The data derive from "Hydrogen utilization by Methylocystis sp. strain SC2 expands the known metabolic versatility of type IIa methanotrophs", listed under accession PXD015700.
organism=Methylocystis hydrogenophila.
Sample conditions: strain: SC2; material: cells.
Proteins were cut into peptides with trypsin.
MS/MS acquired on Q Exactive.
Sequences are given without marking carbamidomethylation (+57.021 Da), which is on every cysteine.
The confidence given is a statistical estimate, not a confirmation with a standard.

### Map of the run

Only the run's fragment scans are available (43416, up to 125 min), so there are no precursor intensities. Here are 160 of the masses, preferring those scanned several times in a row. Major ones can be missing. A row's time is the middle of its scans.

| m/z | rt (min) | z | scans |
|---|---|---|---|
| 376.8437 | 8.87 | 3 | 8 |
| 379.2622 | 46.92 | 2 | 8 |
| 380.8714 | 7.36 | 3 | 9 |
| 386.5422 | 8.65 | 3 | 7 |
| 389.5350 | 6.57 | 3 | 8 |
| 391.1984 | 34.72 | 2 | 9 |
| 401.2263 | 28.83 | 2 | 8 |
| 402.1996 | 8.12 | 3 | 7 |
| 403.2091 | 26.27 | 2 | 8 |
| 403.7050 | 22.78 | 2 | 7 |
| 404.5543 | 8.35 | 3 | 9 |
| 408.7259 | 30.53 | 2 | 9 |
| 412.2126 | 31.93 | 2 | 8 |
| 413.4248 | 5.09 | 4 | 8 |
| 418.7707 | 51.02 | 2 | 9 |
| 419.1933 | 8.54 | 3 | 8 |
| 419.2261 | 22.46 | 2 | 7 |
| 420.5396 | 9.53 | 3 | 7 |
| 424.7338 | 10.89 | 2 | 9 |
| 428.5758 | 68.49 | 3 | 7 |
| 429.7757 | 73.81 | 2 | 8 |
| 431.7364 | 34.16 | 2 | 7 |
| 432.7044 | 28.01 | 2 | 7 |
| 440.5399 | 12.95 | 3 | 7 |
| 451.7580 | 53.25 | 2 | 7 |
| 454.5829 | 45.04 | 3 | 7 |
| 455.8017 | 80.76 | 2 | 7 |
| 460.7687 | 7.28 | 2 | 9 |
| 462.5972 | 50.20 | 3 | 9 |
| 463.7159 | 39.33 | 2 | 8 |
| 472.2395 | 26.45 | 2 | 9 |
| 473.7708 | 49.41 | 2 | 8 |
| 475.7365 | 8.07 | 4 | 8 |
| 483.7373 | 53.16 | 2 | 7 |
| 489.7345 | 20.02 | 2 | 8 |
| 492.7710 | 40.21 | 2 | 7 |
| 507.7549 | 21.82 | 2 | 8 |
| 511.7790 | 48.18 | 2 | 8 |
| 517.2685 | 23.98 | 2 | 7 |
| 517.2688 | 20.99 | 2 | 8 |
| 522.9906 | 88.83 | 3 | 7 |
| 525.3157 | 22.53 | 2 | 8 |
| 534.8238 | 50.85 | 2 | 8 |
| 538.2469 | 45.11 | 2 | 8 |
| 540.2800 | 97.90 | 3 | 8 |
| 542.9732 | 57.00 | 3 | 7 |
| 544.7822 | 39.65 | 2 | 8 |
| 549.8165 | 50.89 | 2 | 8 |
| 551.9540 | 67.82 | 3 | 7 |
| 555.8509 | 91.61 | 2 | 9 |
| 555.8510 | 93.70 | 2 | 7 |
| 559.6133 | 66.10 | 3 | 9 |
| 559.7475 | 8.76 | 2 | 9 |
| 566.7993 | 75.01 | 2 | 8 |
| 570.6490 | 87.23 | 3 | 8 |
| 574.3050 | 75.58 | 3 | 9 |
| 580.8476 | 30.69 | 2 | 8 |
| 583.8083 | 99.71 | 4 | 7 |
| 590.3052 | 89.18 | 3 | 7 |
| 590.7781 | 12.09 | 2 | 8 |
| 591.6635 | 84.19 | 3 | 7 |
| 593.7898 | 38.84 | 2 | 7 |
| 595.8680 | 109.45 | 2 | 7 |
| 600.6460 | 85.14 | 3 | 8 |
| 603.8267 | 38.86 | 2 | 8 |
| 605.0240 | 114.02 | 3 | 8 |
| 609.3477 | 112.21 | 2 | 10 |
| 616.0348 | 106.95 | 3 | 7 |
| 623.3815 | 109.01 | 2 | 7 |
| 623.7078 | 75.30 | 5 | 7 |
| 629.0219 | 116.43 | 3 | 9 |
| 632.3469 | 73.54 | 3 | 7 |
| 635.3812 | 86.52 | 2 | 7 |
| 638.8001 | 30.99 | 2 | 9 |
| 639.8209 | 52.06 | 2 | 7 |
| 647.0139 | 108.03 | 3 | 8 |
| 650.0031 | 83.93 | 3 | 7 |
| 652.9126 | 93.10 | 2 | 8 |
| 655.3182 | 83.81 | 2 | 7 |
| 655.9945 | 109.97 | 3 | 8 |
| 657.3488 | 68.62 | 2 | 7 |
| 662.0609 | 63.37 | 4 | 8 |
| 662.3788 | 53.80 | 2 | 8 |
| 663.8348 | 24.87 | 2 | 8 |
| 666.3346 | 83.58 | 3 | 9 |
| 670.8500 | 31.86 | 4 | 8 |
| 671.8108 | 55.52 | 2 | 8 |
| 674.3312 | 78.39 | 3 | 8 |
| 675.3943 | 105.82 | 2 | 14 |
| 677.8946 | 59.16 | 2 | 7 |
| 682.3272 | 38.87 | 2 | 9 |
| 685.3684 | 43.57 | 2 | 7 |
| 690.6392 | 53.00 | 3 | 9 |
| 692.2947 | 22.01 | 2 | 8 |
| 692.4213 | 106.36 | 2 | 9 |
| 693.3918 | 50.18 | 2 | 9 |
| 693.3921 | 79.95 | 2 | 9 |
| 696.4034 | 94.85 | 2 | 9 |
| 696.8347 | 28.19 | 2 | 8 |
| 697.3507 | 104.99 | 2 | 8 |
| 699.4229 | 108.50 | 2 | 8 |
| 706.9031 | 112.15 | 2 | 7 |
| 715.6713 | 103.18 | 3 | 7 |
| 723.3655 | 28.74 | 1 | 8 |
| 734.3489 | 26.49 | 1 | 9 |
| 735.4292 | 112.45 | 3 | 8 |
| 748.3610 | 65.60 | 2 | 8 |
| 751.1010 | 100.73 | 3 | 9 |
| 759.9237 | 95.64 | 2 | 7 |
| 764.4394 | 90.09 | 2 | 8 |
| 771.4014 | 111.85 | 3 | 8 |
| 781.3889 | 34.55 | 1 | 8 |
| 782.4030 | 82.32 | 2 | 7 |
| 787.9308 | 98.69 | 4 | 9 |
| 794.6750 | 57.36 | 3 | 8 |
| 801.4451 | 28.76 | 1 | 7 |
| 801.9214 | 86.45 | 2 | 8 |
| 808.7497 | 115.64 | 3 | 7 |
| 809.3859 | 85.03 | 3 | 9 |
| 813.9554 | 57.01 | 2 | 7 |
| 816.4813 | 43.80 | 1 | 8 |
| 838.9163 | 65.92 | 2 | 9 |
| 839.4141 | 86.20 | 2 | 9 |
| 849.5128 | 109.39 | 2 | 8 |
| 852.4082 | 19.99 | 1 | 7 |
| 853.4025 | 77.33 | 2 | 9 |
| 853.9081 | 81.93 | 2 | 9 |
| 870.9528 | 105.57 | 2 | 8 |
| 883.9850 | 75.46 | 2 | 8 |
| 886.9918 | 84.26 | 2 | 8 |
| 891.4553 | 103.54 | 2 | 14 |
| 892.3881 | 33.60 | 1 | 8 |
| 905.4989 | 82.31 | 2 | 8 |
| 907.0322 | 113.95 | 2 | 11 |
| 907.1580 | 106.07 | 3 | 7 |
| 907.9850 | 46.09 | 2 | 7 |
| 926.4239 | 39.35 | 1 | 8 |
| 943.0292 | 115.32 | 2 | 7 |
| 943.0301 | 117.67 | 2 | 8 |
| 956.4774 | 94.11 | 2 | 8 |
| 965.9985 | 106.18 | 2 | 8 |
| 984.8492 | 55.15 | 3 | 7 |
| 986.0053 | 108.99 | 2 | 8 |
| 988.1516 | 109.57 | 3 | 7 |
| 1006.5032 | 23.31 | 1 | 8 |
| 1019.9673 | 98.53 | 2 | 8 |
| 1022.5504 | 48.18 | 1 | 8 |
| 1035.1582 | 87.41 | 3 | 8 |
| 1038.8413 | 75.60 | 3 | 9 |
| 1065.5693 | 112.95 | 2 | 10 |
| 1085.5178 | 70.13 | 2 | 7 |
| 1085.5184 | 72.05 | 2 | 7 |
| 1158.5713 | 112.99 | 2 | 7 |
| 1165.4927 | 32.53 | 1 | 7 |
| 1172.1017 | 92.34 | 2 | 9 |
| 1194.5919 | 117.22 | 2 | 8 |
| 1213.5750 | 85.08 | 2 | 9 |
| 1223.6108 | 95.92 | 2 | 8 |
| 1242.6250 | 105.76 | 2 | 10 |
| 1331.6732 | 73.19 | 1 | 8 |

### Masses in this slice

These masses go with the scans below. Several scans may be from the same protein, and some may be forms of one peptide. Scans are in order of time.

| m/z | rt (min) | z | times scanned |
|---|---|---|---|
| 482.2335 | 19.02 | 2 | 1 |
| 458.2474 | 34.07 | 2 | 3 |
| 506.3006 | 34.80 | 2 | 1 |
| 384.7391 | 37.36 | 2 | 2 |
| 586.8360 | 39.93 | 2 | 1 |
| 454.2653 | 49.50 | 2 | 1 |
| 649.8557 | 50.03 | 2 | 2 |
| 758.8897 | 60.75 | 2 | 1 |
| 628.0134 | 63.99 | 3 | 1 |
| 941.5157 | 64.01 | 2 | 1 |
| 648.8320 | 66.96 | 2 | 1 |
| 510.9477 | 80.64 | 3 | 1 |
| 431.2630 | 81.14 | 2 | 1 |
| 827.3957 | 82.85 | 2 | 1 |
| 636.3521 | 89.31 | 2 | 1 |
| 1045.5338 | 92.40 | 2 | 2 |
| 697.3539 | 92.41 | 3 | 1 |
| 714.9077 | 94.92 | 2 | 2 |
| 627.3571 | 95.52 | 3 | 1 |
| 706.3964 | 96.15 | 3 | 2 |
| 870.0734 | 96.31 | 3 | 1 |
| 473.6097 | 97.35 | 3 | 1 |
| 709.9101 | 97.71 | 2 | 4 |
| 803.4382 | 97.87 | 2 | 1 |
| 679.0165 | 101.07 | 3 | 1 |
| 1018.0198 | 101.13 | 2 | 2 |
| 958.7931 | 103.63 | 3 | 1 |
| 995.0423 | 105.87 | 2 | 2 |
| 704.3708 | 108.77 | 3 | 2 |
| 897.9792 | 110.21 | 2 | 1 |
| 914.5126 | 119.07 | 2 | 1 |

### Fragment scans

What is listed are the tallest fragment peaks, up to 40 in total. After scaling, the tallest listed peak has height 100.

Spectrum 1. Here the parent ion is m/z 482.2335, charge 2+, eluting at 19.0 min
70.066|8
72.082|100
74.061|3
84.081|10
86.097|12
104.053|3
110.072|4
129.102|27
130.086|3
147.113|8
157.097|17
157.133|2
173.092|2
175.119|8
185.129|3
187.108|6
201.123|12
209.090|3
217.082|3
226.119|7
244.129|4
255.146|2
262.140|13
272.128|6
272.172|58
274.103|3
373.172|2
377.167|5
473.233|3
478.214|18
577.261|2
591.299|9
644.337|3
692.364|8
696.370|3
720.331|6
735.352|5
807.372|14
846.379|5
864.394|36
Explained peaks:
mz,ion
147.11,y1
262.14,y2
377.17,y3
478.21,y4
591.30,y5
807.37,y7
864.39,y8
157.10,b2
373.17,b4
130.09,y1-NH3
846.38,y8-H2O
129.10,a2
244.13,a3
473.23,precursor-H2O(2+)
217.08,int(DT)
274.10,int(GDT)
72.08,immonium V
74.06,immonium T
84.08,immonium K-NH3
86.10,immonium L/I
Rank 1: VGDTITDDK
Reliability: secure, 99%
Source protein: Elongation factor 4 (lepA, A0ABX6EJT7, Methylocystis rosea)

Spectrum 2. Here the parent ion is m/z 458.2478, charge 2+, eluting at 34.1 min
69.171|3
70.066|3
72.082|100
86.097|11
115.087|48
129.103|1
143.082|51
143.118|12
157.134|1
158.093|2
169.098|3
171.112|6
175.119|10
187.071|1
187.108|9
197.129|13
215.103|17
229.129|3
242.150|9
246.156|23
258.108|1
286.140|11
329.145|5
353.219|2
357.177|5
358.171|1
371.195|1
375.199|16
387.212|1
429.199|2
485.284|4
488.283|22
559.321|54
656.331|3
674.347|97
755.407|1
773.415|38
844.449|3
Explained peaks:
mz,ion
175.12,y1
246.16,y2
375.20,y3
488.28,y4
559.32,y5
674.35,y6
773.42,y7
387.21,y7(2+)
844.45,y8
143.08,b2
242.15,b3
357.18,b4
158.09,y1-NH3
229.13,y2-NH3
358.17,y3-NH3
656.33,y6-H2O
755.41,y7-H2O
115.09,a2
143.12,int(AV-CO)
171.11,int(AV)
187.07,int(DA)
187.11,int(VD-CO)
215.10,int(VD)
286.14,int(AVD)
429.20,int(DALE)
72.08,immonium V
86.10,immonium L/I
Rank 1: AAVDALEAR
Reliability: secure, 99%
Source protein: Large ribosomal subunit protein uL4 (rplD, A0A3G8M8U6, Methylocystis rosea)

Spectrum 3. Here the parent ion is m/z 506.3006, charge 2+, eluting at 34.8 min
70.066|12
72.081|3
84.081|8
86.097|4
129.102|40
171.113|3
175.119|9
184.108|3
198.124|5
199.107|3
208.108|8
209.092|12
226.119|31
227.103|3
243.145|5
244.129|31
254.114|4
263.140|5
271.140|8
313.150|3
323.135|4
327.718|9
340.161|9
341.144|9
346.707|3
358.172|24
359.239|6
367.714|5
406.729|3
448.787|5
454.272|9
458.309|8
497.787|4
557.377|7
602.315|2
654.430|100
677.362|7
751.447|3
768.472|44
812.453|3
Explained peaks:
mz,ion
175.12,y1
359.24,y3
458.31,y4
557.38,y5
654.43,y6
327.72,y6(2+)
768.47,y7
448.79,y8(2+)
244.13,b2
358.17,b3
751.45,y7-NH3
226.12,b2-H2O
227.10,b2-NH3
340.16,b3-H2O
341.14,b3-NH3
497.79,precursor-NH3(2+)
171.11,int(VA)
243.15,int(KN)
70.07,immonium P
72.08,immonium V
84.08,immonium K-NH3
86.10,immonium L/I
Rank 1: DKNPVVALR
Reliability: secure, 99%
Source protein: DNA-directed RNA polymerase subunit omega (rpoZ, A0A3G8M6T9, Methylocystis rosea)

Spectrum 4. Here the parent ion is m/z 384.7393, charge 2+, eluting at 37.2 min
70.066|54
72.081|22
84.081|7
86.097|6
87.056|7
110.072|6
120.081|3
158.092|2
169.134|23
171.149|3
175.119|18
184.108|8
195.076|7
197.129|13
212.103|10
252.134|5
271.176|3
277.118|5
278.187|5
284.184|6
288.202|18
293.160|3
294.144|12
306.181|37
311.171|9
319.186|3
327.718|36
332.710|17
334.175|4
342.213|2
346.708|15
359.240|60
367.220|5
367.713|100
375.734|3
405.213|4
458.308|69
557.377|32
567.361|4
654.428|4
Compared with scan 3, this peptide measures about 243.12 Da lighter. Shared peaks include scan 3's y1, y3, y4, y5, y6 and y6(2+).
Explained peaks:
mz,ion
175.12,y1
288.20,y2
359.24,y3
458.31,y4
557.38,y5
654.43,y6
327.72,y6(2+)
212.10,b2
311.17,b3
158.09,y1-NH3
271.18,y2-NH3
342.21,y3-NH3
195.08,b2-NH3
293.16,b3-H2O
294.14,b3-NH3
87.06,a1
184.11,a2
375.73,precursor-H2O(2+)
169.13,int(PV-CO)
197.13,int(PV)
70.07,immonium P
72.08,immonium V
86.10,immonium L/I
Rank 1: NPVVALR
Reliability: secure, 99%
Source protein: DNA-directed RNA polymerase subunit omega (rpoZ, A0A3G8M6T9, Methylocystis rosea)

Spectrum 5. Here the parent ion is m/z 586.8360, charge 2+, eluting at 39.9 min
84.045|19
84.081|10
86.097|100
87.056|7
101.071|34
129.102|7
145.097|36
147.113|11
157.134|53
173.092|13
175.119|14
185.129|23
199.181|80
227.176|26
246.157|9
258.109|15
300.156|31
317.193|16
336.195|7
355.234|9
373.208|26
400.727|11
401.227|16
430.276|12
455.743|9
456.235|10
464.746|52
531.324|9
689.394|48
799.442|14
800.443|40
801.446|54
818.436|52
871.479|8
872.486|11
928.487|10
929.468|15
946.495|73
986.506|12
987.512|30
Explained peaks:
mz,ion
175.12,y1
246.16,y2
317.19,y3
430.28,y4
531.32,y5
689.39,y7
818.44,y8
946.50,y9
227.18,b2
355.23,b3
336.20,y7-H2O(2+)
928.49,y9-H2O
929.47,y9-NH3
464.75,y9-H2O(2+)
199.18,a2
157.13,int(LA-CO)
185.13,int(LA)
258.11,int(QE)
373.21,int(TGTL)
84.05,immonium E-H2O
86.10,immonium L/I
101.07,immonium Q
Rank 1: LIQETGTLAAR
Reliability: secure, 99%
Source protein: a variant or close relative of Elongation factor 4 (lepA, A0ABX6EJT7, Methylocystis rosea)

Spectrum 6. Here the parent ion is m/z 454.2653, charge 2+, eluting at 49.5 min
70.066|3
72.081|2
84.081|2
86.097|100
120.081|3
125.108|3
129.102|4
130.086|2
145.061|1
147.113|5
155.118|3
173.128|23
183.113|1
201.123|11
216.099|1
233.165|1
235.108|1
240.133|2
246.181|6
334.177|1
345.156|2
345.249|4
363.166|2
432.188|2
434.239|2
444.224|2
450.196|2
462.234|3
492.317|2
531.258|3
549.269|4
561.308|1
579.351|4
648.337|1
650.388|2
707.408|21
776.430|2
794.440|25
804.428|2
Explained peaks:
mz,ion
147.11,y1
246.18,y2
345.25,y3
492.32,y4
579.35,y5
650.39,y6
707.41,y7
794.44,y8
201.12,b2
129.10,y1-H2O
130.09,y1-NH3
776.43,y8-H2O
183.11,b2-H2O
240.13,b3-H2O
173.13,a2
145.06,int(SG)
216.10,int(SGA)
235.11,int(SF)
334.18,int(SFV)
363.17,int(GASF)
72.08,immonium V
84.08,immonium K-NH3
86.10,immonium L/I
120.08,immonium F
Rank 1: LSGASFVVK
Reliability: secure, 99%
Source protein: Amidase (EHO51_08885, A0A3G8M5H2, Methylocystis rosea)

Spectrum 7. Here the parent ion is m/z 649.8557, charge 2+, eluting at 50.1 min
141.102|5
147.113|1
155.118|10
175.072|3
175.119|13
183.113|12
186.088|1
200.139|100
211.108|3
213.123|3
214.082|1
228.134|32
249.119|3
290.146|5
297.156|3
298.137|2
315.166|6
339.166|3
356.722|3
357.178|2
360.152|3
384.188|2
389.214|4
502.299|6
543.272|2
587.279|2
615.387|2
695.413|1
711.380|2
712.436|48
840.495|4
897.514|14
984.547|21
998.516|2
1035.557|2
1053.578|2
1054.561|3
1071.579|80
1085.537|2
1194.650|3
Explained peaks:
mz,ion
175.12,y1
290.15,y2
389.21,y3
502.30,y4
615.39,y5
712.44,y6
356.72,y6(2+)
840.50,y7
897.51,y8
984.55,y9
1071.58,y10
228.13,b2
315.17,b3
587.28,b6
695.41,y6-NH3
1053.58,y10-H2O
1054.56,y10-NH3
211.11,b2-NH3
297.16,b3-H2O
298.14,b3-NH3
384.19,b4-H2O
200.14,a2
175.07,int(SS)
186.09,int(GQ)
360.15,int(SSGQ)
Rank 1: NISSGQPILVDR
Reliability: secure, 99%
Source protein: DNA-directed RNA polymerase subunit omega (rpoZ, A0A3G8M6T9, Methylocystis rosea)

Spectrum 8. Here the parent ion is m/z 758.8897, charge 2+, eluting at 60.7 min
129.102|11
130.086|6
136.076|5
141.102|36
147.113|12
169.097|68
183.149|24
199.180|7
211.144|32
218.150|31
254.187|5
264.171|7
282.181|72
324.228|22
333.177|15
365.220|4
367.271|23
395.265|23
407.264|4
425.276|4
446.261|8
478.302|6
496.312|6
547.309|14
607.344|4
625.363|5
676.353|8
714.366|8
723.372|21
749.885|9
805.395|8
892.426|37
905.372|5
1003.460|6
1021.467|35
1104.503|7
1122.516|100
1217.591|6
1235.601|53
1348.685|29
Explained peaks:
mz,ion
147.11,y1
218.15,y2
333.18,y3
446.26,y4
547.31,y5
676.35,y6
805.40,y7
892.43,y8
1021.47,y9
1122.52,y10
1235.60,y11
1348.69,y12
723.37,y13(2+)
169.10,b2
282.18,b3
395.27,b4
496.31,b5
129.10,y1-H2O
130.09,y1-NH3
1003.46,y9-H2O
1104.50,y10-H2O
1217.59,y11-H2O
714.37,y13-H2O(2+)
264.17,b3-H2O
478.30,b5-H2O
607.34,b6-H2O
141.10,a2
254.19,a3
367.27,a4
749.89,precursor-H2O(2+)
183.15,int(PL-CO)
211.14,int(PL)
324.23,int(PLL)
425.28,int(PLLT)
Rank 1: APLLTESEETLDAK
Reliability: secure, 99%
Source protein: Amidase (EHO51_08885, A0A3G8M5H2, Methylocystis rosea)

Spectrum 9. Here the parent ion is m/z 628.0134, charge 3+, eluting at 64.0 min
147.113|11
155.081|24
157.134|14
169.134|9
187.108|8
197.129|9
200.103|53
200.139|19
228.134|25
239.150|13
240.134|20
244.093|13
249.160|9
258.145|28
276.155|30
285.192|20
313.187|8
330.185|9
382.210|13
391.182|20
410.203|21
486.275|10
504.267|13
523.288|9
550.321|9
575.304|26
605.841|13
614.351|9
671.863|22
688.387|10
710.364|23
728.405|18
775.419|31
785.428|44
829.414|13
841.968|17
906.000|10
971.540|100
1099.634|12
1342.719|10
Explained peaks:
mz,ion
147.11,y1
276.16,y2
391.18,y3
504.27,y4
575.30,y5
688.39,y6
775.42,y7
971.54,y9
486.28,y9(2+)
1099.63,y10
550.32,y10(2+)
614.35,y11(2+)
1342.72,y12
671.86,y12(2+)
728.41,y13(2+)
785.43,y14(2+)
841.97,y15(2+)
906.00,y17(2+)
200.10,b3
313.19,b4
258.15,y2-H2O
605.84,y11-NH3(2+)
410.20,b5-NH3
523.29,b6-NH3
285.19,a4
169.13,int(PV-CO)
187.11,int(VS)
197.13,int(PV)
200.14,int(LN-CO)
228.13,int(LN)
244.09,int(DQ)
Rank 1: AGALNIDQKPVSIAIDEK
Reliability: secure, 99%
Source protein: Biopolymer transporter ExbD (F7D13_03145, A0ABX6EEN2, Methylocystis rosea)

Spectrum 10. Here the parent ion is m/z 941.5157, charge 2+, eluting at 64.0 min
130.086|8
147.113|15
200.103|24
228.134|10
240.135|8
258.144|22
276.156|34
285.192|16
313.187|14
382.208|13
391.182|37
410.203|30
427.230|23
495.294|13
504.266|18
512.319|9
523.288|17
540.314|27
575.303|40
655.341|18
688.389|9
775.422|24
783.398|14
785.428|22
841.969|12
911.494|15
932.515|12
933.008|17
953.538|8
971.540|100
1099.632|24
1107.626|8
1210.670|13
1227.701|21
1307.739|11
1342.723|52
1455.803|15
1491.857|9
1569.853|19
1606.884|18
The same neutral mass as scan 9, at another charge and at about the same time. The peaks in common include scan 9's y5, y6, y7, y9, y10, y12, y14(2+) and y15(2+).
Explained peaks:
mz,ion
147.11,y1
276.16,y2
391.18,y3
504.27,y4
575.30,y5
688.39,y6
775.42,y7
971.54,y9
1099.63,y10
1227.70,y11
1342.72,y12
1455.80,y13
1569.85,y14
785.43,y14(2+)
841.97,y15(2+)
200.10,b3
313.19,b4
427.23,b5
540.31,b6
655.34,b7
783.40,b8
911.49,b9
1107.63,b11
1307.74,b13
1491.86,b15
1606.88,b16
130.09,y1-NH3
258.14,y2-H2O
953.54,y9-H2O
1210.67,y11-NH3
410.20,b5-NH3
523.29,b6-NH3
285.19,a4
512.32,a6
932.52,precursor-H2O(2+)
933.01,precursor-NH3(2+)
228.13,int(LN)
Rank 1: AGALNIDQKPVSIAIDEK
Reliability: secure, 99%
Source protein: Biopolymer transporter ExbD (F7D13_03145, A0ABX6EEN2, Methylocystis rosea)

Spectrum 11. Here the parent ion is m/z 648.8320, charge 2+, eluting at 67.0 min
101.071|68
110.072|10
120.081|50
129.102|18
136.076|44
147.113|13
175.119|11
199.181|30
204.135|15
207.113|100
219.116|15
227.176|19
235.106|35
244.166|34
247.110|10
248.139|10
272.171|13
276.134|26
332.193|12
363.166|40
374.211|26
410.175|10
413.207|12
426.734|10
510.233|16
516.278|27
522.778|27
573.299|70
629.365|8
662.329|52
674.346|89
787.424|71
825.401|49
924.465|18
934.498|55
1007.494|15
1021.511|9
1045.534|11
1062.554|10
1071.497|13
Explained peaks:
mz,ion
147.11,y1
204.14,y2
332.19,y4
516.28,y6
573.30,y7
674.35,y8
787.42,y9
934.50,y10
1062.55,y11
235.11,b2
363.17,b3
510.23,b4
129.10,y1-H2O
1045.53,y11-NH3
522.78,y11-H2O(2+)
207.11,a2
248.14,int(FQ-CO)
276.13,int(FQ)
101.07,immonium Q
120.08,immonium F
Rank 1: SFQFLTGPSGAGK
Reliability: secure, 99%
Source protein: Cell division ATP-binding protein FtsE (ftsE, A0A3G8MB94, Methylocystis rosea)

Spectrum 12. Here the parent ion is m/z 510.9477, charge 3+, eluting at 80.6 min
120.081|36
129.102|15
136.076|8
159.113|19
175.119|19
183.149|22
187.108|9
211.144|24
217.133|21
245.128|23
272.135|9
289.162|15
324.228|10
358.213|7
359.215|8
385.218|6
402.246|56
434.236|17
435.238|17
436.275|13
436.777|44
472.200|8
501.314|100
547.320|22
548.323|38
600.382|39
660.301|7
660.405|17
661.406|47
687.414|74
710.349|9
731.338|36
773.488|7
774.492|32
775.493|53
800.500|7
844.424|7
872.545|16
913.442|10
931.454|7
Explained peaks:
mz,ion
175.12,y1
289.16,y2
402.25,y3
501.31,y4
600.38,y5
687.41,y6
800.50,y7
436.28,y8(2+)
660.30,b6
731.34,b7
844.42,b8
931.45,b9
272.14,y2-NH3
385.22,y3-NH3
913.44,b9-H2O
159.11,int(SV-CO)
187.11,int(SV)
Rank 1: MKDDLGALSVVLNR
Reliability: secure, 98%
Source protein: Amidase (EHO51_08885, A0A3G8M5H2, Methylocystis rosea)

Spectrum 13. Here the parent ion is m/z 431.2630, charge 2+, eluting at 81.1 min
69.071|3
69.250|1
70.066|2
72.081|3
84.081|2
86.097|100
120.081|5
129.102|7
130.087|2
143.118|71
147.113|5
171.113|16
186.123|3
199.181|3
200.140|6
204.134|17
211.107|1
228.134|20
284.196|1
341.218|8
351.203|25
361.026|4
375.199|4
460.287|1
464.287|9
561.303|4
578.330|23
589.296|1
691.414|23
Explained peaks:
mz,ion
147.11,y1
204.13,y2
351.20,y3
464.29,y4
578.33,y5
691.41,y6
171.11,b2
284.20,b3
129.10,y1-H2O
130.09,y1-NH3
186.12,y2-H2O
561.30,y5-NH3
143.12,a2
200.14,int(IN-CO)
228.13,int(IN)
341.22,int(LIN)
84.08,immonium K-NH3
86.10,immonium L/I
120.08,immonium F
Rank 1: GLINIFGK
Reliability: secure, 99%
Source protein: Cell division ATP-binding protein FtsE (ftsE, A0A3G8MB94, Methylocystis rosea)

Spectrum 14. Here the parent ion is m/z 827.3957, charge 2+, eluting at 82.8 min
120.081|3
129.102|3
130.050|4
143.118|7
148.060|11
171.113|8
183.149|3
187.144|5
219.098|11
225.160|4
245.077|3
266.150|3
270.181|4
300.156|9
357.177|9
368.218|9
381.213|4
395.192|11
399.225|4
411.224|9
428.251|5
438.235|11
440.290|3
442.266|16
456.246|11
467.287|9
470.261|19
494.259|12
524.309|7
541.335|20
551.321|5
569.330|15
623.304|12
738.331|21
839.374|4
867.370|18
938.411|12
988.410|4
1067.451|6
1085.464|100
Explained peaks:
mz,ion
148.06,y1
219.10,y2
988.41,y9
1085.46,y10
171.11,b2
300.16,b3
357.18,b4
470.26,b5
569.33,b6
130.05,y1-H2O
1067.45,y10-H2O
551.32,b6-H2O
143.12,a2
442.27,a5
541.34,a6
245.08,int(ED)
266.15,int(PPA)
270.18,int(GLV)
395.19,int(PPAE)
399.23,int(EGLV)
494.26,int(PPAEV)
623.30,int(PPAEVE)
Rank 1: GLEGLVPPAEVEDEAE
Reliability: secure, 99%
Source protein: DNA-directed RNA polymerase subunit omega (rpoZ, A0A3G8M6T9, Methylocystis rosea)

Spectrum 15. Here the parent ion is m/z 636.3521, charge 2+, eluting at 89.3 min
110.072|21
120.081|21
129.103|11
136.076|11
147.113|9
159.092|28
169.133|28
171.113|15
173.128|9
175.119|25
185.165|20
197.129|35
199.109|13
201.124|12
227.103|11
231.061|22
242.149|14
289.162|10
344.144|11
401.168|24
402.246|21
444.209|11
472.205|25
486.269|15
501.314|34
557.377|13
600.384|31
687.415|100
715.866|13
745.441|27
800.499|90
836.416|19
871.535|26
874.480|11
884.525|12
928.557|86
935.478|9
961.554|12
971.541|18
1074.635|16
Compared with scan 12, this peptide measures about 259.13 Da lighter. Recurring here: that scan's y1, y2, y3, y4, y5, y6 and y7. Shifted by that mass: that scan's b6 to 401.17 (b4 here), b7 to 472.21 (b5 here).
Explained peaks:
mz,ion
175.12,y1
289.16,y2
402.25,y3
501.31,y4
600.38,y5
687.42,y6
800.50,y7
871.54,y8
928.56,y9
231.06,b2
344.14,b3
401.17,b4
472.21,b5
444.21,a5
171.11,int(LG)
173.13,int(LS-CO)
201.12,int(LS)
242.15,int(LGA)
Rank 1: DDLGALSVVLNR
Reliability: secure, 99%
Source protein: Amidase (EHO51_08885, A0A3G8M5H2, Methylocystis rosea)
Further peaks fit a co-eluting peptide: EIVHDLEVPEGMGVILR (3+, m/z 636.01): y5 557.38, y7 745.44, b7 836.42, y8 874.48, b8 935.48

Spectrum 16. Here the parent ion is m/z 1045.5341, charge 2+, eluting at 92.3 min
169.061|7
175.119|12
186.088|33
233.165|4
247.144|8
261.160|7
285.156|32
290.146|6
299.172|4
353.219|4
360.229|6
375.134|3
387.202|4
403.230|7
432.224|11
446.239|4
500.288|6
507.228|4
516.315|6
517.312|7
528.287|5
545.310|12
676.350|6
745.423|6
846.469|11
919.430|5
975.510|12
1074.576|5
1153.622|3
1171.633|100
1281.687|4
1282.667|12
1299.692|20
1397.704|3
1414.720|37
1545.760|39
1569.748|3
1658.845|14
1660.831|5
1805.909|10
Explained peaks:
mz,ion
175.12,y1
290.15,y2
403.23,y3
516.32,y4
745.42,y6
846.47,y7
975.51,y8
1074.58,y9
1171.63,y10
1299.69,y11
1414.72,y12
1545.76,y13
1658.85,y14
1805.91,y15
186.09,b2
285.16,b3
432.22,b4
545.31,b5
676.35,b6
919.43,b8
1153.62,y10-H2O
1281.69,y11-H2O
1282.67,y11-NH3
1397.70,y12-NH3
169.06,b2-NH3
528.29,b5-NH3
517.31,a5
233.17,int(FL-CO)
247.14,int(VF)
261.16,int(FL)
360.23,int(VFL)
375.13,int(MDQ)
507.23,int(FLMD)
Rank 1: GQVFLMDQPVETTQLLDR
Reliability: secure, 99%
Source protein: Biopolymer transporter ExbD (F7D13_03145, A0ABX6EEN2, Methylocystis rosea)

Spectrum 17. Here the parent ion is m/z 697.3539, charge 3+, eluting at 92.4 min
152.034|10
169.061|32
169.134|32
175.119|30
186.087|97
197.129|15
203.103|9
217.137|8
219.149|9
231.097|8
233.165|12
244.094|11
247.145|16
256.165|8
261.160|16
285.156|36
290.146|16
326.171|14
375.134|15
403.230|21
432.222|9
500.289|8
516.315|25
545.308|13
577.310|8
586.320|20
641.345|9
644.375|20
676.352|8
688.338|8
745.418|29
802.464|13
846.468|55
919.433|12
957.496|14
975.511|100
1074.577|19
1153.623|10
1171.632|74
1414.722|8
Same neutral mass as scan 16, in a different charge state and at about the same time. Shared peaks include scan 16's y3, y4, y6, y7, y8, y9, y10 and y12.
Explained peaks:
mz,ion
175.12,y1
290.15,y2
403.23,y3
516.32,y4
644.38,y5
745.42,y6
846.47,y7
975.51,y8
1074.58,y9
1171.63,y10
586.32,y10(2+)
1414.72,y12
186.09,b2
285.16,b3
432.22,b4
545.31,b5
676.35,b6
919.43,b8
957.50,y8-H2O
1153.62,y10-H2O
577.31,y10-H2O(2+)
641.35,y11-H2O(2+)
169.06,b2-NH3
169.13,int(PV-CO)
197.13,int(PV)
203.10,int(TT)
219.15,int(VF-CO)
231.10,int(ET)
233.17,int(FL-CO)
244.09,int(DQ)
247.15,int(VF)
261.16,int(FL)
326.17,int(PVE)
375.13,int(MDQ)
Rank 1: GQVFLMDQPVETTQLLDR
Reliability: secure, 99%
Source protein: Biopolymer transporter ExbD (F7D13_03145, A0ABX6EEN2, Methylocystis rosea)

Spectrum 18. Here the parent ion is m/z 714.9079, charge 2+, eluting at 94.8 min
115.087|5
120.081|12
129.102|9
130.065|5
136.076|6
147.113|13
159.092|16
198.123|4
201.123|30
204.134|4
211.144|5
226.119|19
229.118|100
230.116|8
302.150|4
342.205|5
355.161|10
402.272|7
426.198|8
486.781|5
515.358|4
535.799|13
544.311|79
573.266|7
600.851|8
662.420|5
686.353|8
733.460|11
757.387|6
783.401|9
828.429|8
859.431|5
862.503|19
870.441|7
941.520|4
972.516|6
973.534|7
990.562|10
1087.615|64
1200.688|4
Explained peaks:
mz,ion
147.11,y1
402.27,y4
515.36,y5
662.42,y6
733.46,y7
862.50,y8
990.56,y9
1087.62,y10
544.31,y10(2+)
600.85,y11(2+)
229.12,b2
342.21,b3
129.10,y1-H2O
973.53,y9-NH3
486.78,y9-H2O(2+)
535.80,y10-NH3(2+)
201.12,a2
198.12,int(PQ-CO)
211.14,int(IP)
226.12,int(PQ)
355.16,int(PQE)
426.20,int(PQEA)
573.27,int(PQEAF)
686.35,int(PQEAFI)
120.08,immonium F
Rank 1: VEIPQEAFIAALK
Reliability: secure, 99%
Source protein: Elongation factor 4 (lepA, A0ABX6EJT7, Methylocystis rosea)

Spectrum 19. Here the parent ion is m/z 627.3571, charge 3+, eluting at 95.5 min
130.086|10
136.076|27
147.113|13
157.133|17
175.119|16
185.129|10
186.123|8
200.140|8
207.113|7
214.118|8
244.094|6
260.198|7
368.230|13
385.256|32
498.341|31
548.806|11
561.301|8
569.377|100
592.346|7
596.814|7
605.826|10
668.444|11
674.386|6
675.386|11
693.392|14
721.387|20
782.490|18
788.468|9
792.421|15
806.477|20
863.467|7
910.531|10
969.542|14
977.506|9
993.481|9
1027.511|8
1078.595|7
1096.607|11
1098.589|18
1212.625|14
Explained peaks:
mz,ion
175.12,y1
385.26,y3
498.34,y4
569.38,y5
668.44,y6
782.49,y7
592.35,b5
693.39,b6
806.48,b7
969.54,b8
1098.59,b9
1212.63,b10
368.23,y3-NH3
675.39,b6-H2O
788.47,b7-H2O
157.13,int(AL-CO)
185.13,int(AL)
186.12,int(NV-CO)
214.12,int(NV)
244.09,int(EN)
136.08,immonium Y
Rank 1: LLDHLTLYENVALPLR
Reliability: secure, 99%
Source protein: Cell division ATP-binding protein FtsE (ftsE, A0A3G8MB94, Methylocystis rosea)

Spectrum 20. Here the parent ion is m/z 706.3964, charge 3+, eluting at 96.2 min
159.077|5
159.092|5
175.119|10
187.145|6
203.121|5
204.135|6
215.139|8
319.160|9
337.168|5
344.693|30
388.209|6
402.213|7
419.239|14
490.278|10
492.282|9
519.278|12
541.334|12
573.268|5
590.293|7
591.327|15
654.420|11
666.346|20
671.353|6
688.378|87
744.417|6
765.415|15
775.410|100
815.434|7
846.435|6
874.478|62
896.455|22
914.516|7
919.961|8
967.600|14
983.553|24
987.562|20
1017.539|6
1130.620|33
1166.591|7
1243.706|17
Explained peaks:
mz,ion
175.12,y1
419.24,y3
490.28,y4
591.33,y5
688.38,y6
344.69,y6(2+)
775.41,y7
388.21,y7(2+)
874.48,y8
987.56,y9
541.33,b5
654.42,b6
983.55,b10
492.28,b10(2+)
1130.62,b11
1243.71,b12
402.21,y3-NH3
671.35,y6-NH3
Rank 1: KIDALLGSQGFLVSPTAPFR
Reliability: secure, 99%
Source protein: Amidase (EHO51_08885, A0A3G8M5H2, Methylocystis rosea)

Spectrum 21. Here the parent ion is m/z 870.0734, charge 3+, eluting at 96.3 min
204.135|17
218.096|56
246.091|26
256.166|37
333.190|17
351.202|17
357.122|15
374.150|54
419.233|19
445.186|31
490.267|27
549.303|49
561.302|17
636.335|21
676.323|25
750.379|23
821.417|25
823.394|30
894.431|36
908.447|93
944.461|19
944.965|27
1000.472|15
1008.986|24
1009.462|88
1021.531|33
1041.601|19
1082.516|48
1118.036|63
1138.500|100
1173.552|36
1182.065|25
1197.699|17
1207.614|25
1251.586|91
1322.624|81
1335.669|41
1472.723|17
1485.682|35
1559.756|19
Explained peaks:
mz,ion
204.14,y2
351.20,y3
549.30,y5
636.34,y6
750.38,y7
821.42,y8
908.45,y9
1021.53,y10
1207.61,y11
1335.67,y13
1472.72,y14
1559.76,y15
944.46,y18(2+)
1008.99,y19(2+)
1082.52,y20(2+)
1118.04,y21(2+)
1182.07,y22(2+)
246.09,b2
374.15,b3
445.19,b4
333.19,y3-H2O
1000.47,y19-NH3(2+)
1173.55,y22-NH3(2+)
357.12,b3-NH3
218.10,a2
944.97,y18(2+) 13C
Rank 1: NMQAFEAWASHGAWISANSPTFGK
Reliability: secure, 99%
Source protein: Amidase (EHO51_08885, A0A3G8M5H2, Methylocystis rosea)

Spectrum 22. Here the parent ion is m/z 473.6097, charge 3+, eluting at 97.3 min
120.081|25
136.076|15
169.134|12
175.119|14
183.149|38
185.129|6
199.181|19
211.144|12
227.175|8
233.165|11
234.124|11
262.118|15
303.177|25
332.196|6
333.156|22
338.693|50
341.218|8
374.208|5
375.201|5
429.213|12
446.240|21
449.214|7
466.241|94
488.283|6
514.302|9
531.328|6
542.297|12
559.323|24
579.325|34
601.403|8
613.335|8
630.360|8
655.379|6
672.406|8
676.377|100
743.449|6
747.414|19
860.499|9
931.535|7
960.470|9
Explained peaks:
mz,ion
175.12,y1
375.20,y3
446.24,y4
559.32,y5
630.36,y6
743.45,y7
676.38,b6
338.69,b6(2+)
860.50,b8
429.21,y4-NH3
542.30,y5-NH3
613.34,y6-NH3
514.30,b10-NH3(2+)
185.13,int(IA)
136.08,immonium Y
Rank 1: LSRGVYIALAEAR
Reliability: outside chance, 35%
Other possibilities: LSRGVYILAAEAR (outside chance, 30%)
Two adjacent residues could be the other way round.

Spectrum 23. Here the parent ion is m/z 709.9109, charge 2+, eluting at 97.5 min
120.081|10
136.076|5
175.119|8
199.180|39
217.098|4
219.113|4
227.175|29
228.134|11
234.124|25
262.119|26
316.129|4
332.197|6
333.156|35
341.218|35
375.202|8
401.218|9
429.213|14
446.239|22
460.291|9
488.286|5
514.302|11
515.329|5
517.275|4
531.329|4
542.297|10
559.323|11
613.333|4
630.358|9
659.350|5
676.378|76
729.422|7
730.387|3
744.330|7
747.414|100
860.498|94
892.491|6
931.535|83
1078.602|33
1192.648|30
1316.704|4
Explained peaks:
mz,ion
175.12,y1
375.20,y3
446.24,y4
517.28,y5
630.36,y6
676.38,b6
429.21,y4-NH3
613.33,y6-NH3
659.35,b6-NH3
514.30,b10-NH3(2+)
136.08,immonium Y
Rank 1: LSRGVYILAAEAR
Reliability: probable, 85%
Source protein: Uncharacterized protein (EHO51_05860, A0A3G8M5D0, Methylocystis rosea)

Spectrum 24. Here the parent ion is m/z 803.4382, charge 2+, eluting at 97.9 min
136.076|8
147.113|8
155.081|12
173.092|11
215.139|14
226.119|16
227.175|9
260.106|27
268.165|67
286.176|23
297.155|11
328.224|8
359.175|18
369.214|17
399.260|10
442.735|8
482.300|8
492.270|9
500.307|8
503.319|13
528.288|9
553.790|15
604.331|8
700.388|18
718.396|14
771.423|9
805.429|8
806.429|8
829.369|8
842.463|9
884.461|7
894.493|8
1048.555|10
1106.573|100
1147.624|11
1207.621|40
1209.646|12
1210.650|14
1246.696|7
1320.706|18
Explained peaks:
mz,ion
147.11,y1
503.32,y5
894.49,y8
1106.57,y10
553.79,y10(2+)
1207.62,y11
1320.71,y12
173.09,b2
286.18,b3
399.26,b4
500.31,b5
155.08,b2-H2O
268.17,b3-H2O
482.30,b5-H2O
215.14,int(TI)
227.18,int(IL)
328.22,int(TIL)
136.08,immonium Y
Rank 1: ATILTPDDYLGSVLK
Reliability: secure, 99%
Source protein: Elongation factor 4 (lepA, A0ABX6EJT7, Methylocystis rosea)

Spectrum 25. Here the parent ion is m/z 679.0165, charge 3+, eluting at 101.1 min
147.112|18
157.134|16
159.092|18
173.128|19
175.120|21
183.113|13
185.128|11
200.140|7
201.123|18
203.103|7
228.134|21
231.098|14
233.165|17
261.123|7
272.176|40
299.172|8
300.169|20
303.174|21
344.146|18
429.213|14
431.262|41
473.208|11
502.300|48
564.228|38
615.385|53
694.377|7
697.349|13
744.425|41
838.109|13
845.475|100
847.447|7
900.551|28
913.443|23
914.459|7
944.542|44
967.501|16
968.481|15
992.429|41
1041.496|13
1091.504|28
Explained peaks:
mz,ion
147.11,y1
431.26,y5
502.30,y6
615.39,y7
744.43,y8
845.48,y9
944.54,y10
300.17,b2
429.21,b3
992.43,b8
1091.50,b9
272.18,a2
157.13,int(LA-CO)
173.13,int(VT-CO)
183.11,int(VT-H2O)
185.13,int(LA)
201.12,int(VT)
203.10,int(TE-CO)
228.13,int(AGV)
231.10,int(TE)
261.12,int(PY)
564.23,int(PYTSD)
159.09,immonium W
Rank 1: WIEPYTSDVVTELAGAGVK
Reliability: secure, 99%
Source protein: Ferrochelatase (hemH, A0ABX6EKG7, Methylocystis rosea)

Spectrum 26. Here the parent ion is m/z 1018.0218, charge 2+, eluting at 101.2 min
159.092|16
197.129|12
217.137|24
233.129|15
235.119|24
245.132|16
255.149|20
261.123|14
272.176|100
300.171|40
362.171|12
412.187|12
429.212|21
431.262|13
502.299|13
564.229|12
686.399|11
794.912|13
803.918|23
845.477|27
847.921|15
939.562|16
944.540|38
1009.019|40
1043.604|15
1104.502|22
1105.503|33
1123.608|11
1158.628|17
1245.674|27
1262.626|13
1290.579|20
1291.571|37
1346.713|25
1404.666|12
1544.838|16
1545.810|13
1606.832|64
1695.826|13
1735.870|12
Same neutral mass as scan 25, at another charge and at about the same time. Shared peaks include that scan's b2, b3, y5, y6, y9 and y10.
Explained peaks:
mz,ion
431.26,y5
502.30,y6
845.48,y9
944.54,y10
1043.60,y11
1158.63,y12
1245.67,y13
1346.71,y14
1606.83,y16
803.92,y16(2+)
1735.87,y17
300.17,b2
429.21,b3
794.91,y16-H2O(2+)
272.18,a2
1009.02,precursor-H2O(2+)
233.13,int(PY-CO)
261.12,int(PY)
362.17,int(PYT)
564.23,int(PYTSD)
159.09,immonium W
Rank 1: WIEPYTSDVVTELAGAGVK
Reliability: secure, 99%
Source protein: Ferrochelatase (hemH, A0ABX6EKG7, Methylocystis rosea)

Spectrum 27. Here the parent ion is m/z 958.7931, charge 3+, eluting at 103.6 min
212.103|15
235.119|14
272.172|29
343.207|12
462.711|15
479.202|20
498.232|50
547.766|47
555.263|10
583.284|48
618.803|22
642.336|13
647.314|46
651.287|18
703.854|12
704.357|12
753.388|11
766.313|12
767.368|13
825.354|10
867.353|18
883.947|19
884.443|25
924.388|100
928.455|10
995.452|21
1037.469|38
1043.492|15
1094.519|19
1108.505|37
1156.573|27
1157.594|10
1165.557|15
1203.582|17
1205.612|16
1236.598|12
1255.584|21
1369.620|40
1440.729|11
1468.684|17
Explained peaks:
mz,ion
479.20,y4
651.29,y6
766.31,y7
867.35,y8
924.39,y9
1037.47,y10
1108.51,y11
1255.58,y12
1369.62,y13
1468.68,y14
235.12,b2
825.35,b10
462.71,b11(2+)
995.45,b12
498.23,b12(2+)
1094.52,b13
547.77,b13(2+)
1165.56,b14
583.28,b14(2+)
1236.60,b15
618.80,b15(2+)
647.31,b16(2+)
703.85,b17(2+)
753.39,b18(2+)
883.95,b20(2+)
212.10,int(PGG)
704.36,b17(2+) 13C
884.44,b20(2+) 13C
Rank 1: HPGGSSSGSAVAVAAGLVNFAIGTDTAGSCR
Reliability: secure, 99%
Source protein: Amidase (EHO51_08885, A0A3G8M5H2, Methylocystis rosea)

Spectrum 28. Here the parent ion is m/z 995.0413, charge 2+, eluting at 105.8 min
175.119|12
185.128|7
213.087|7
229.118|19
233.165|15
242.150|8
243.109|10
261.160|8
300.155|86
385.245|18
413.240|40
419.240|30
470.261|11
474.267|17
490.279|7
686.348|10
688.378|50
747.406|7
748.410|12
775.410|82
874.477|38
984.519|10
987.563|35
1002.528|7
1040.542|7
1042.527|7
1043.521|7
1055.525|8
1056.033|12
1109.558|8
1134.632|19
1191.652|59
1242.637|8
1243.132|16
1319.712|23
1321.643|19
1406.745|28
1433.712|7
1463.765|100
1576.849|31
Compared with scan 20, this peptide measures about 128.10 Da lighter. Recurring here: scan 20's y1, y3, y4, y6, y7, y8 and y9. Shifted by that mass: scan 20's b5 to 413.24 (b4 here), b11 to 1002.53 (b10 here).
Explained peaks:
mz,ion
175.12,y1
419.24,y3
490.28,y4
688.38,y6
775.41,y7
874.48,y8
987.56,y9
1134.63,y10
1191.65,y11
1319.71,y12
1406.75,y13
1463.77,y14
1576.85,y15
229.12,b2
300.16,b3
413.24,b4
1002.53,b10
984.52,b10-H2O
385.25,a4
185.13,int(AL)
233.17,int(FL-CO)
261.16,int(FL)
Rank 1: IDALLGSQGFLVSPTAPFR
Reliability: secure, 99%
Source protein: Amidase (EHO51_08885, A0A3G8M5H2, Methylocystis rosea)

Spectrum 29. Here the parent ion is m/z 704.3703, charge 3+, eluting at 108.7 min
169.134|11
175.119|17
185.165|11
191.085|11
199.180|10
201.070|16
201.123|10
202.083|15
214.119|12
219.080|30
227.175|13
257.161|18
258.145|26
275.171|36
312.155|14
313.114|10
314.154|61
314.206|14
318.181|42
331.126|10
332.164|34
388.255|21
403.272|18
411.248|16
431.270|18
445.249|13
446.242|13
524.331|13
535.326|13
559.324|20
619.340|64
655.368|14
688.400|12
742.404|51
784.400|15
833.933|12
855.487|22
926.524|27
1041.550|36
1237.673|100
Explained peaks:
mz,ion
175.12,y1
411.25,y3
524.33,y4
655.37,y5
742.40,y6
855.49,y7
926.52,y8
1041.55,y9
784.40,y14(2+)
833.93,y15(2+)
219.08,b2
332.16,b3
445.25,b4
201.07,b2-H2O
314.15,b3-H2O
191.09,a2
199.18,int(IL-CO)
201.12,int(SI)
214.12,int(VN)
227.18,int(IL)
314.21,int(SIL)
Rank 1: MSILVNAEP[Oxidation]VDALSMLVHR
Reliability: secure, 99%
Source protein: a variant or close relative of Elongation factor 4 (lepA, A0ABX6EJT7, Methylocystis rosea)

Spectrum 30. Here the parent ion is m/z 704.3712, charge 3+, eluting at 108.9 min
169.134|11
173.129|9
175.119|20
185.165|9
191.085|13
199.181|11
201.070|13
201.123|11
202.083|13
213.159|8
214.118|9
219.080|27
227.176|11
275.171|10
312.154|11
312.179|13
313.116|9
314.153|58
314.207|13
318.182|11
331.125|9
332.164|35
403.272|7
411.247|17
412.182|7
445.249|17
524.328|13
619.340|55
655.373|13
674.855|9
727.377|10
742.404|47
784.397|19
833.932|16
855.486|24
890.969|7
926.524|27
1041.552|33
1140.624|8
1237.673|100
The same precursor as scan 29 and at about the same time. The peaks in common include that scan's y4, y5, y6, y7, y8, y9, y14(2+) and y15(2+).
Explained peaks:
mz,ion
175.12,y1
312.18,y2
411.25,y3
524.33,y4
655.37,y5
742.40,y6
855.49,y7
926.52,y8
1041.55,y9
1140.62,y10
727.38,y13(2+)
784.40,y14(2+)
833.93,y15(2+)
219.08,b2
332.16,b3
445.25,b4
201.07,b2-H2O
314.15,b3-H2O
191.09,a2
173.13,int(SI-CO)
185.17,int(LV-CO)
199.18,int(IL-CO)
201.12,int(SI)
213.16,int(LV)
214.12,int(VN)
227.18,int(IL)
314.21,int(SIL)
Rank 1: MSILVNAEP[Oxidation]VDALSMLVHR
Reliability: secure, 99%
Source protein: a variant or close relative of Elongation factor 4 (lepA, A0ABX6EJT7, Methylocystis rosea)

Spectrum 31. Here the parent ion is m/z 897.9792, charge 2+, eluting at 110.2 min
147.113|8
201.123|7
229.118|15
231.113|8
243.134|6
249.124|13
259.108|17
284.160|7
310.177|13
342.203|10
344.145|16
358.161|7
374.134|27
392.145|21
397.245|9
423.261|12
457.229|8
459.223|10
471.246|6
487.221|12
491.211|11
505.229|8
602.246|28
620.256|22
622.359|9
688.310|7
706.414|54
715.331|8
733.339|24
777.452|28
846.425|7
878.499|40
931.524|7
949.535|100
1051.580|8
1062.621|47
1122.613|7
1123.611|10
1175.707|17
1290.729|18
Explained peaks:
mz,ion
147.11,y1
310.18,y2
423.26,y3
706.41,y6
777.45,y7
878.50,y8
949.54,y9
1062.62,y10
1175.71,y11
1290.73,y12
392.15,b3
505.23,b4
620.26,b5
733.34,b6
846.43,b7
931.52,y9-H2O
259.11,b2-H2O
374.13,b3-H2O
487.22,b4-H2O
602.25,b5-H2O
715.33,b6-H2O
249.12,a2
201.12,int(DL-CO)
229.12,int(DL)
284.16,int(PSV)
342.20,int(LDL)
344.15,int(DLD)
397.25,int(PSVI)
457.23,int(DLDL)
491.21,int(FDLD)
Rank 1: EFDLDLIATAPSVIYK
Reliability: secure, 99%
Source protein: Elongation factor 4 (lepA, A0ABX6EJT7, Methylocystis rosea)

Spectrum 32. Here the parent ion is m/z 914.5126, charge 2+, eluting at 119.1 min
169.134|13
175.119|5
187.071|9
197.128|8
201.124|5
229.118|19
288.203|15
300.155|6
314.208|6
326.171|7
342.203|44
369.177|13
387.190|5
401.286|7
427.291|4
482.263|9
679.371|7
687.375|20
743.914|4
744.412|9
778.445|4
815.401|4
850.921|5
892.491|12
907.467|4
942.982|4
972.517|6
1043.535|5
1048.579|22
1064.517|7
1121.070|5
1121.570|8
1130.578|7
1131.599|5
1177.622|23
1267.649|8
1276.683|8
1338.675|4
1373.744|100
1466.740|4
Explained peaks:
mz,ion
175.12,y1
288.20,y2
401.29,y3
679.37,y5
778.45,y6
892.49,y7
1048.58,y9
1177.62,y10
1276.68,y11
1373.74,y12
687.38,y12(2+)
743.91,y13(2+)
229.12,b2
342.20,b3
201.12,a2
314.21,a3
169.13,int(PV-CO)
187.07,int(EG)
197.13,int(PV)
326.17,int(PVE)
482.26,int(PVEGV)
Rank 1: IDILPVEGVNVYDILR
Reliability: secure, 99%
Source protein: Large ribosomal subunit protein uL4 (rplD, A0A3G8M8U6, Methylocystis rosea)

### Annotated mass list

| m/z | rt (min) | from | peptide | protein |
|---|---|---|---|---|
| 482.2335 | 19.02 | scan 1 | VGDTITDDK | lepA |
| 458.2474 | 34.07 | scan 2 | AAVDALEAR | rplD |
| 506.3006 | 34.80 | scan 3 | DKNPVVALR | rpoZ |
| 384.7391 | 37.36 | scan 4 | NPVVALR | rpoZ |
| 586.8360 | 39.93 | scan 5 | LIQETGTLAAR | a variant or close relative of lepA |
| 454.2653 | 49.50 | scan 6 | LSGASFVVK | Amidase (A0A3G8M5H2) |
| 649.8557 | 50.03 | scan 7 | NISSGQPILVDR | rpoZ |
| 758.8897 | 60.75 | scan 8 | APLLTESEETLDAK | Amidase (A0A3G8M5H2) |
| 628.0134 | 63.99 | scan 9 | AGALNIDQKPVSIAIDEK | Biopolymer transporter ExbD (A0ABX6EEN2) |
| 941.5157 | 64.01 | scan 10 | AGALNIDQKPVSIAIDEK | Biopolymer transporter ExbD (A0ABX6EEN2) |
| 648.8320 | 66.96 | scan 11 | SFQFLTGPSGAGK | ftsE |
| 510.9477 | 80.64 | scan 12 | MKDDLGALSVVLNR | Amidase (A0A3G8M5H2) |
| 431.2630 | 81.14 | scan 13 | GLINIFGK | ftsE |
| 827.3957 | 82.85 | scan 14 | GLEGLVPPAEVEDEAE | rpoZ |
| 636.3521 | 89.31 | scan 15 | DDLGALSVVLNR | Amidase (A0A3G8M5H2) |
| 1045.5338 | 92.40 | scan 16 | GQVFLMDQPVETTQLLDR | Biopolymer transporter ExbD (A0ABX6EEN2) |
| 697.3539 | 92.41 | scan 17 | GQVFLMDQPVETTQLLDR | Biopolymer transporter ExbD (A0ABX6EEN2) |
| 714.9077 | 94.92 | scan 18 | VEIPQEAFIAALK | lepA |
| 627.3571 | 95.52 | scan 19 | LLDHLTLYENVALPLR | ftsE |
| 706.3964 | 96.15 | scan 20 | KIDALLGSQGFLVSPTAPFR | Amidase (A0A3G8M5H2) |
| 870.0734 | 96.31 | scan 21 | NMQAFEAWASHGAWISANSPTFGK | Amidase (A0A3G8M5H2) |
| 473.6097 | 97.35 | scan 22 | LSRGVYIALAEAR (only a guess) | - |
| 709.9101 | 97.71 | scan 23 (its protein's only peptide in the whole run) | LSRGVYILAAEAR | Uncharacterized protein (A0A3G8M5D0) (rests on one peptide) |
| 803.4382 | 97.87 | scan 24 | ATILTPDDYLGSVLK | lepA |
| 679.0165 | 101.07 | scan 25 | WIEPYTSDVVTELAGAGVK | hemH |
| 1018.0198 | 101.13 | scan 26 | WIEPYTSDVVTELAGAGVK | hemH |
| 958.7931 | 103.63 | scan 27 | HPGGSSSGSAVAVAAGLVNFAIGTDTAGSCR | Amidase (A0A3G8M5H2) |
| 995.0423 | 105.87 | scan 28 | IDALLGSQGFLVSPTAPFR | Amidase (A0A3G8M5H2) |
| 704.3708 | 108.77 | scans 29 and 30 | MSILVNAEP[Oxidation]VDALSMLVHR | a variant or close relative of lepA |
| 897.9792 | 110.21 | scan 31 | EFDLDLIATAPSVIYK | lepA |
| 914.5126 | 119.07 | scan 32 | IDILPVEGVNVYDILR | rplD |

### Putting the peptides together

- Scans 1, 5, 18, 24, 29, 30 and 31: 6 peptides of Elongation factor 4 (lepA, A0ABX6EJT7, Methylocystis rosea) or of its close relatives.
- Scans 2 and 32: 2 peptides of Large ribosomal subunit protein uL4 (rplD, A0A3G8M8U6, Methylocystis rosea). These scans cover residues 172-187 and 196-204 of its 206 residues.
- Scans 3, 4, 7 and 14: 4 peptides of DNA-directed RNA polymerase subunit omega (rpoZ, A0A3G8M6T9, Methylocystis rosea). These scans cover residues 29-40, 43-51 and 113-128 of its 128 residues.
- Scans 6, 8, 12, 15, 20, 21, 27 and 28: 8 peptides of Amidase (EHO51_08885, A0A3G8M5H2, Methylocystis rosea). These scans cover residues 1-14, 22-30, 103-133, 246-269 and 299-332 of its 391 residues.
- Scans 9, 10, 16 and 17: 2 peptides of Biopolymer transporter ExbD (F7D13_03145, A0ABX6EEN2, Methylocystis rosea). These scans cover residues 64-99 of its 149 residues.
- Scans 11, 13 and 19: 3 peptides of Cell division ATP-binding protein FtsE (ftsE, A0A3G8MB94, Methylocystis rosea). These scans cover residues 29-41, 57-64 and 90-105 of its 220 residues.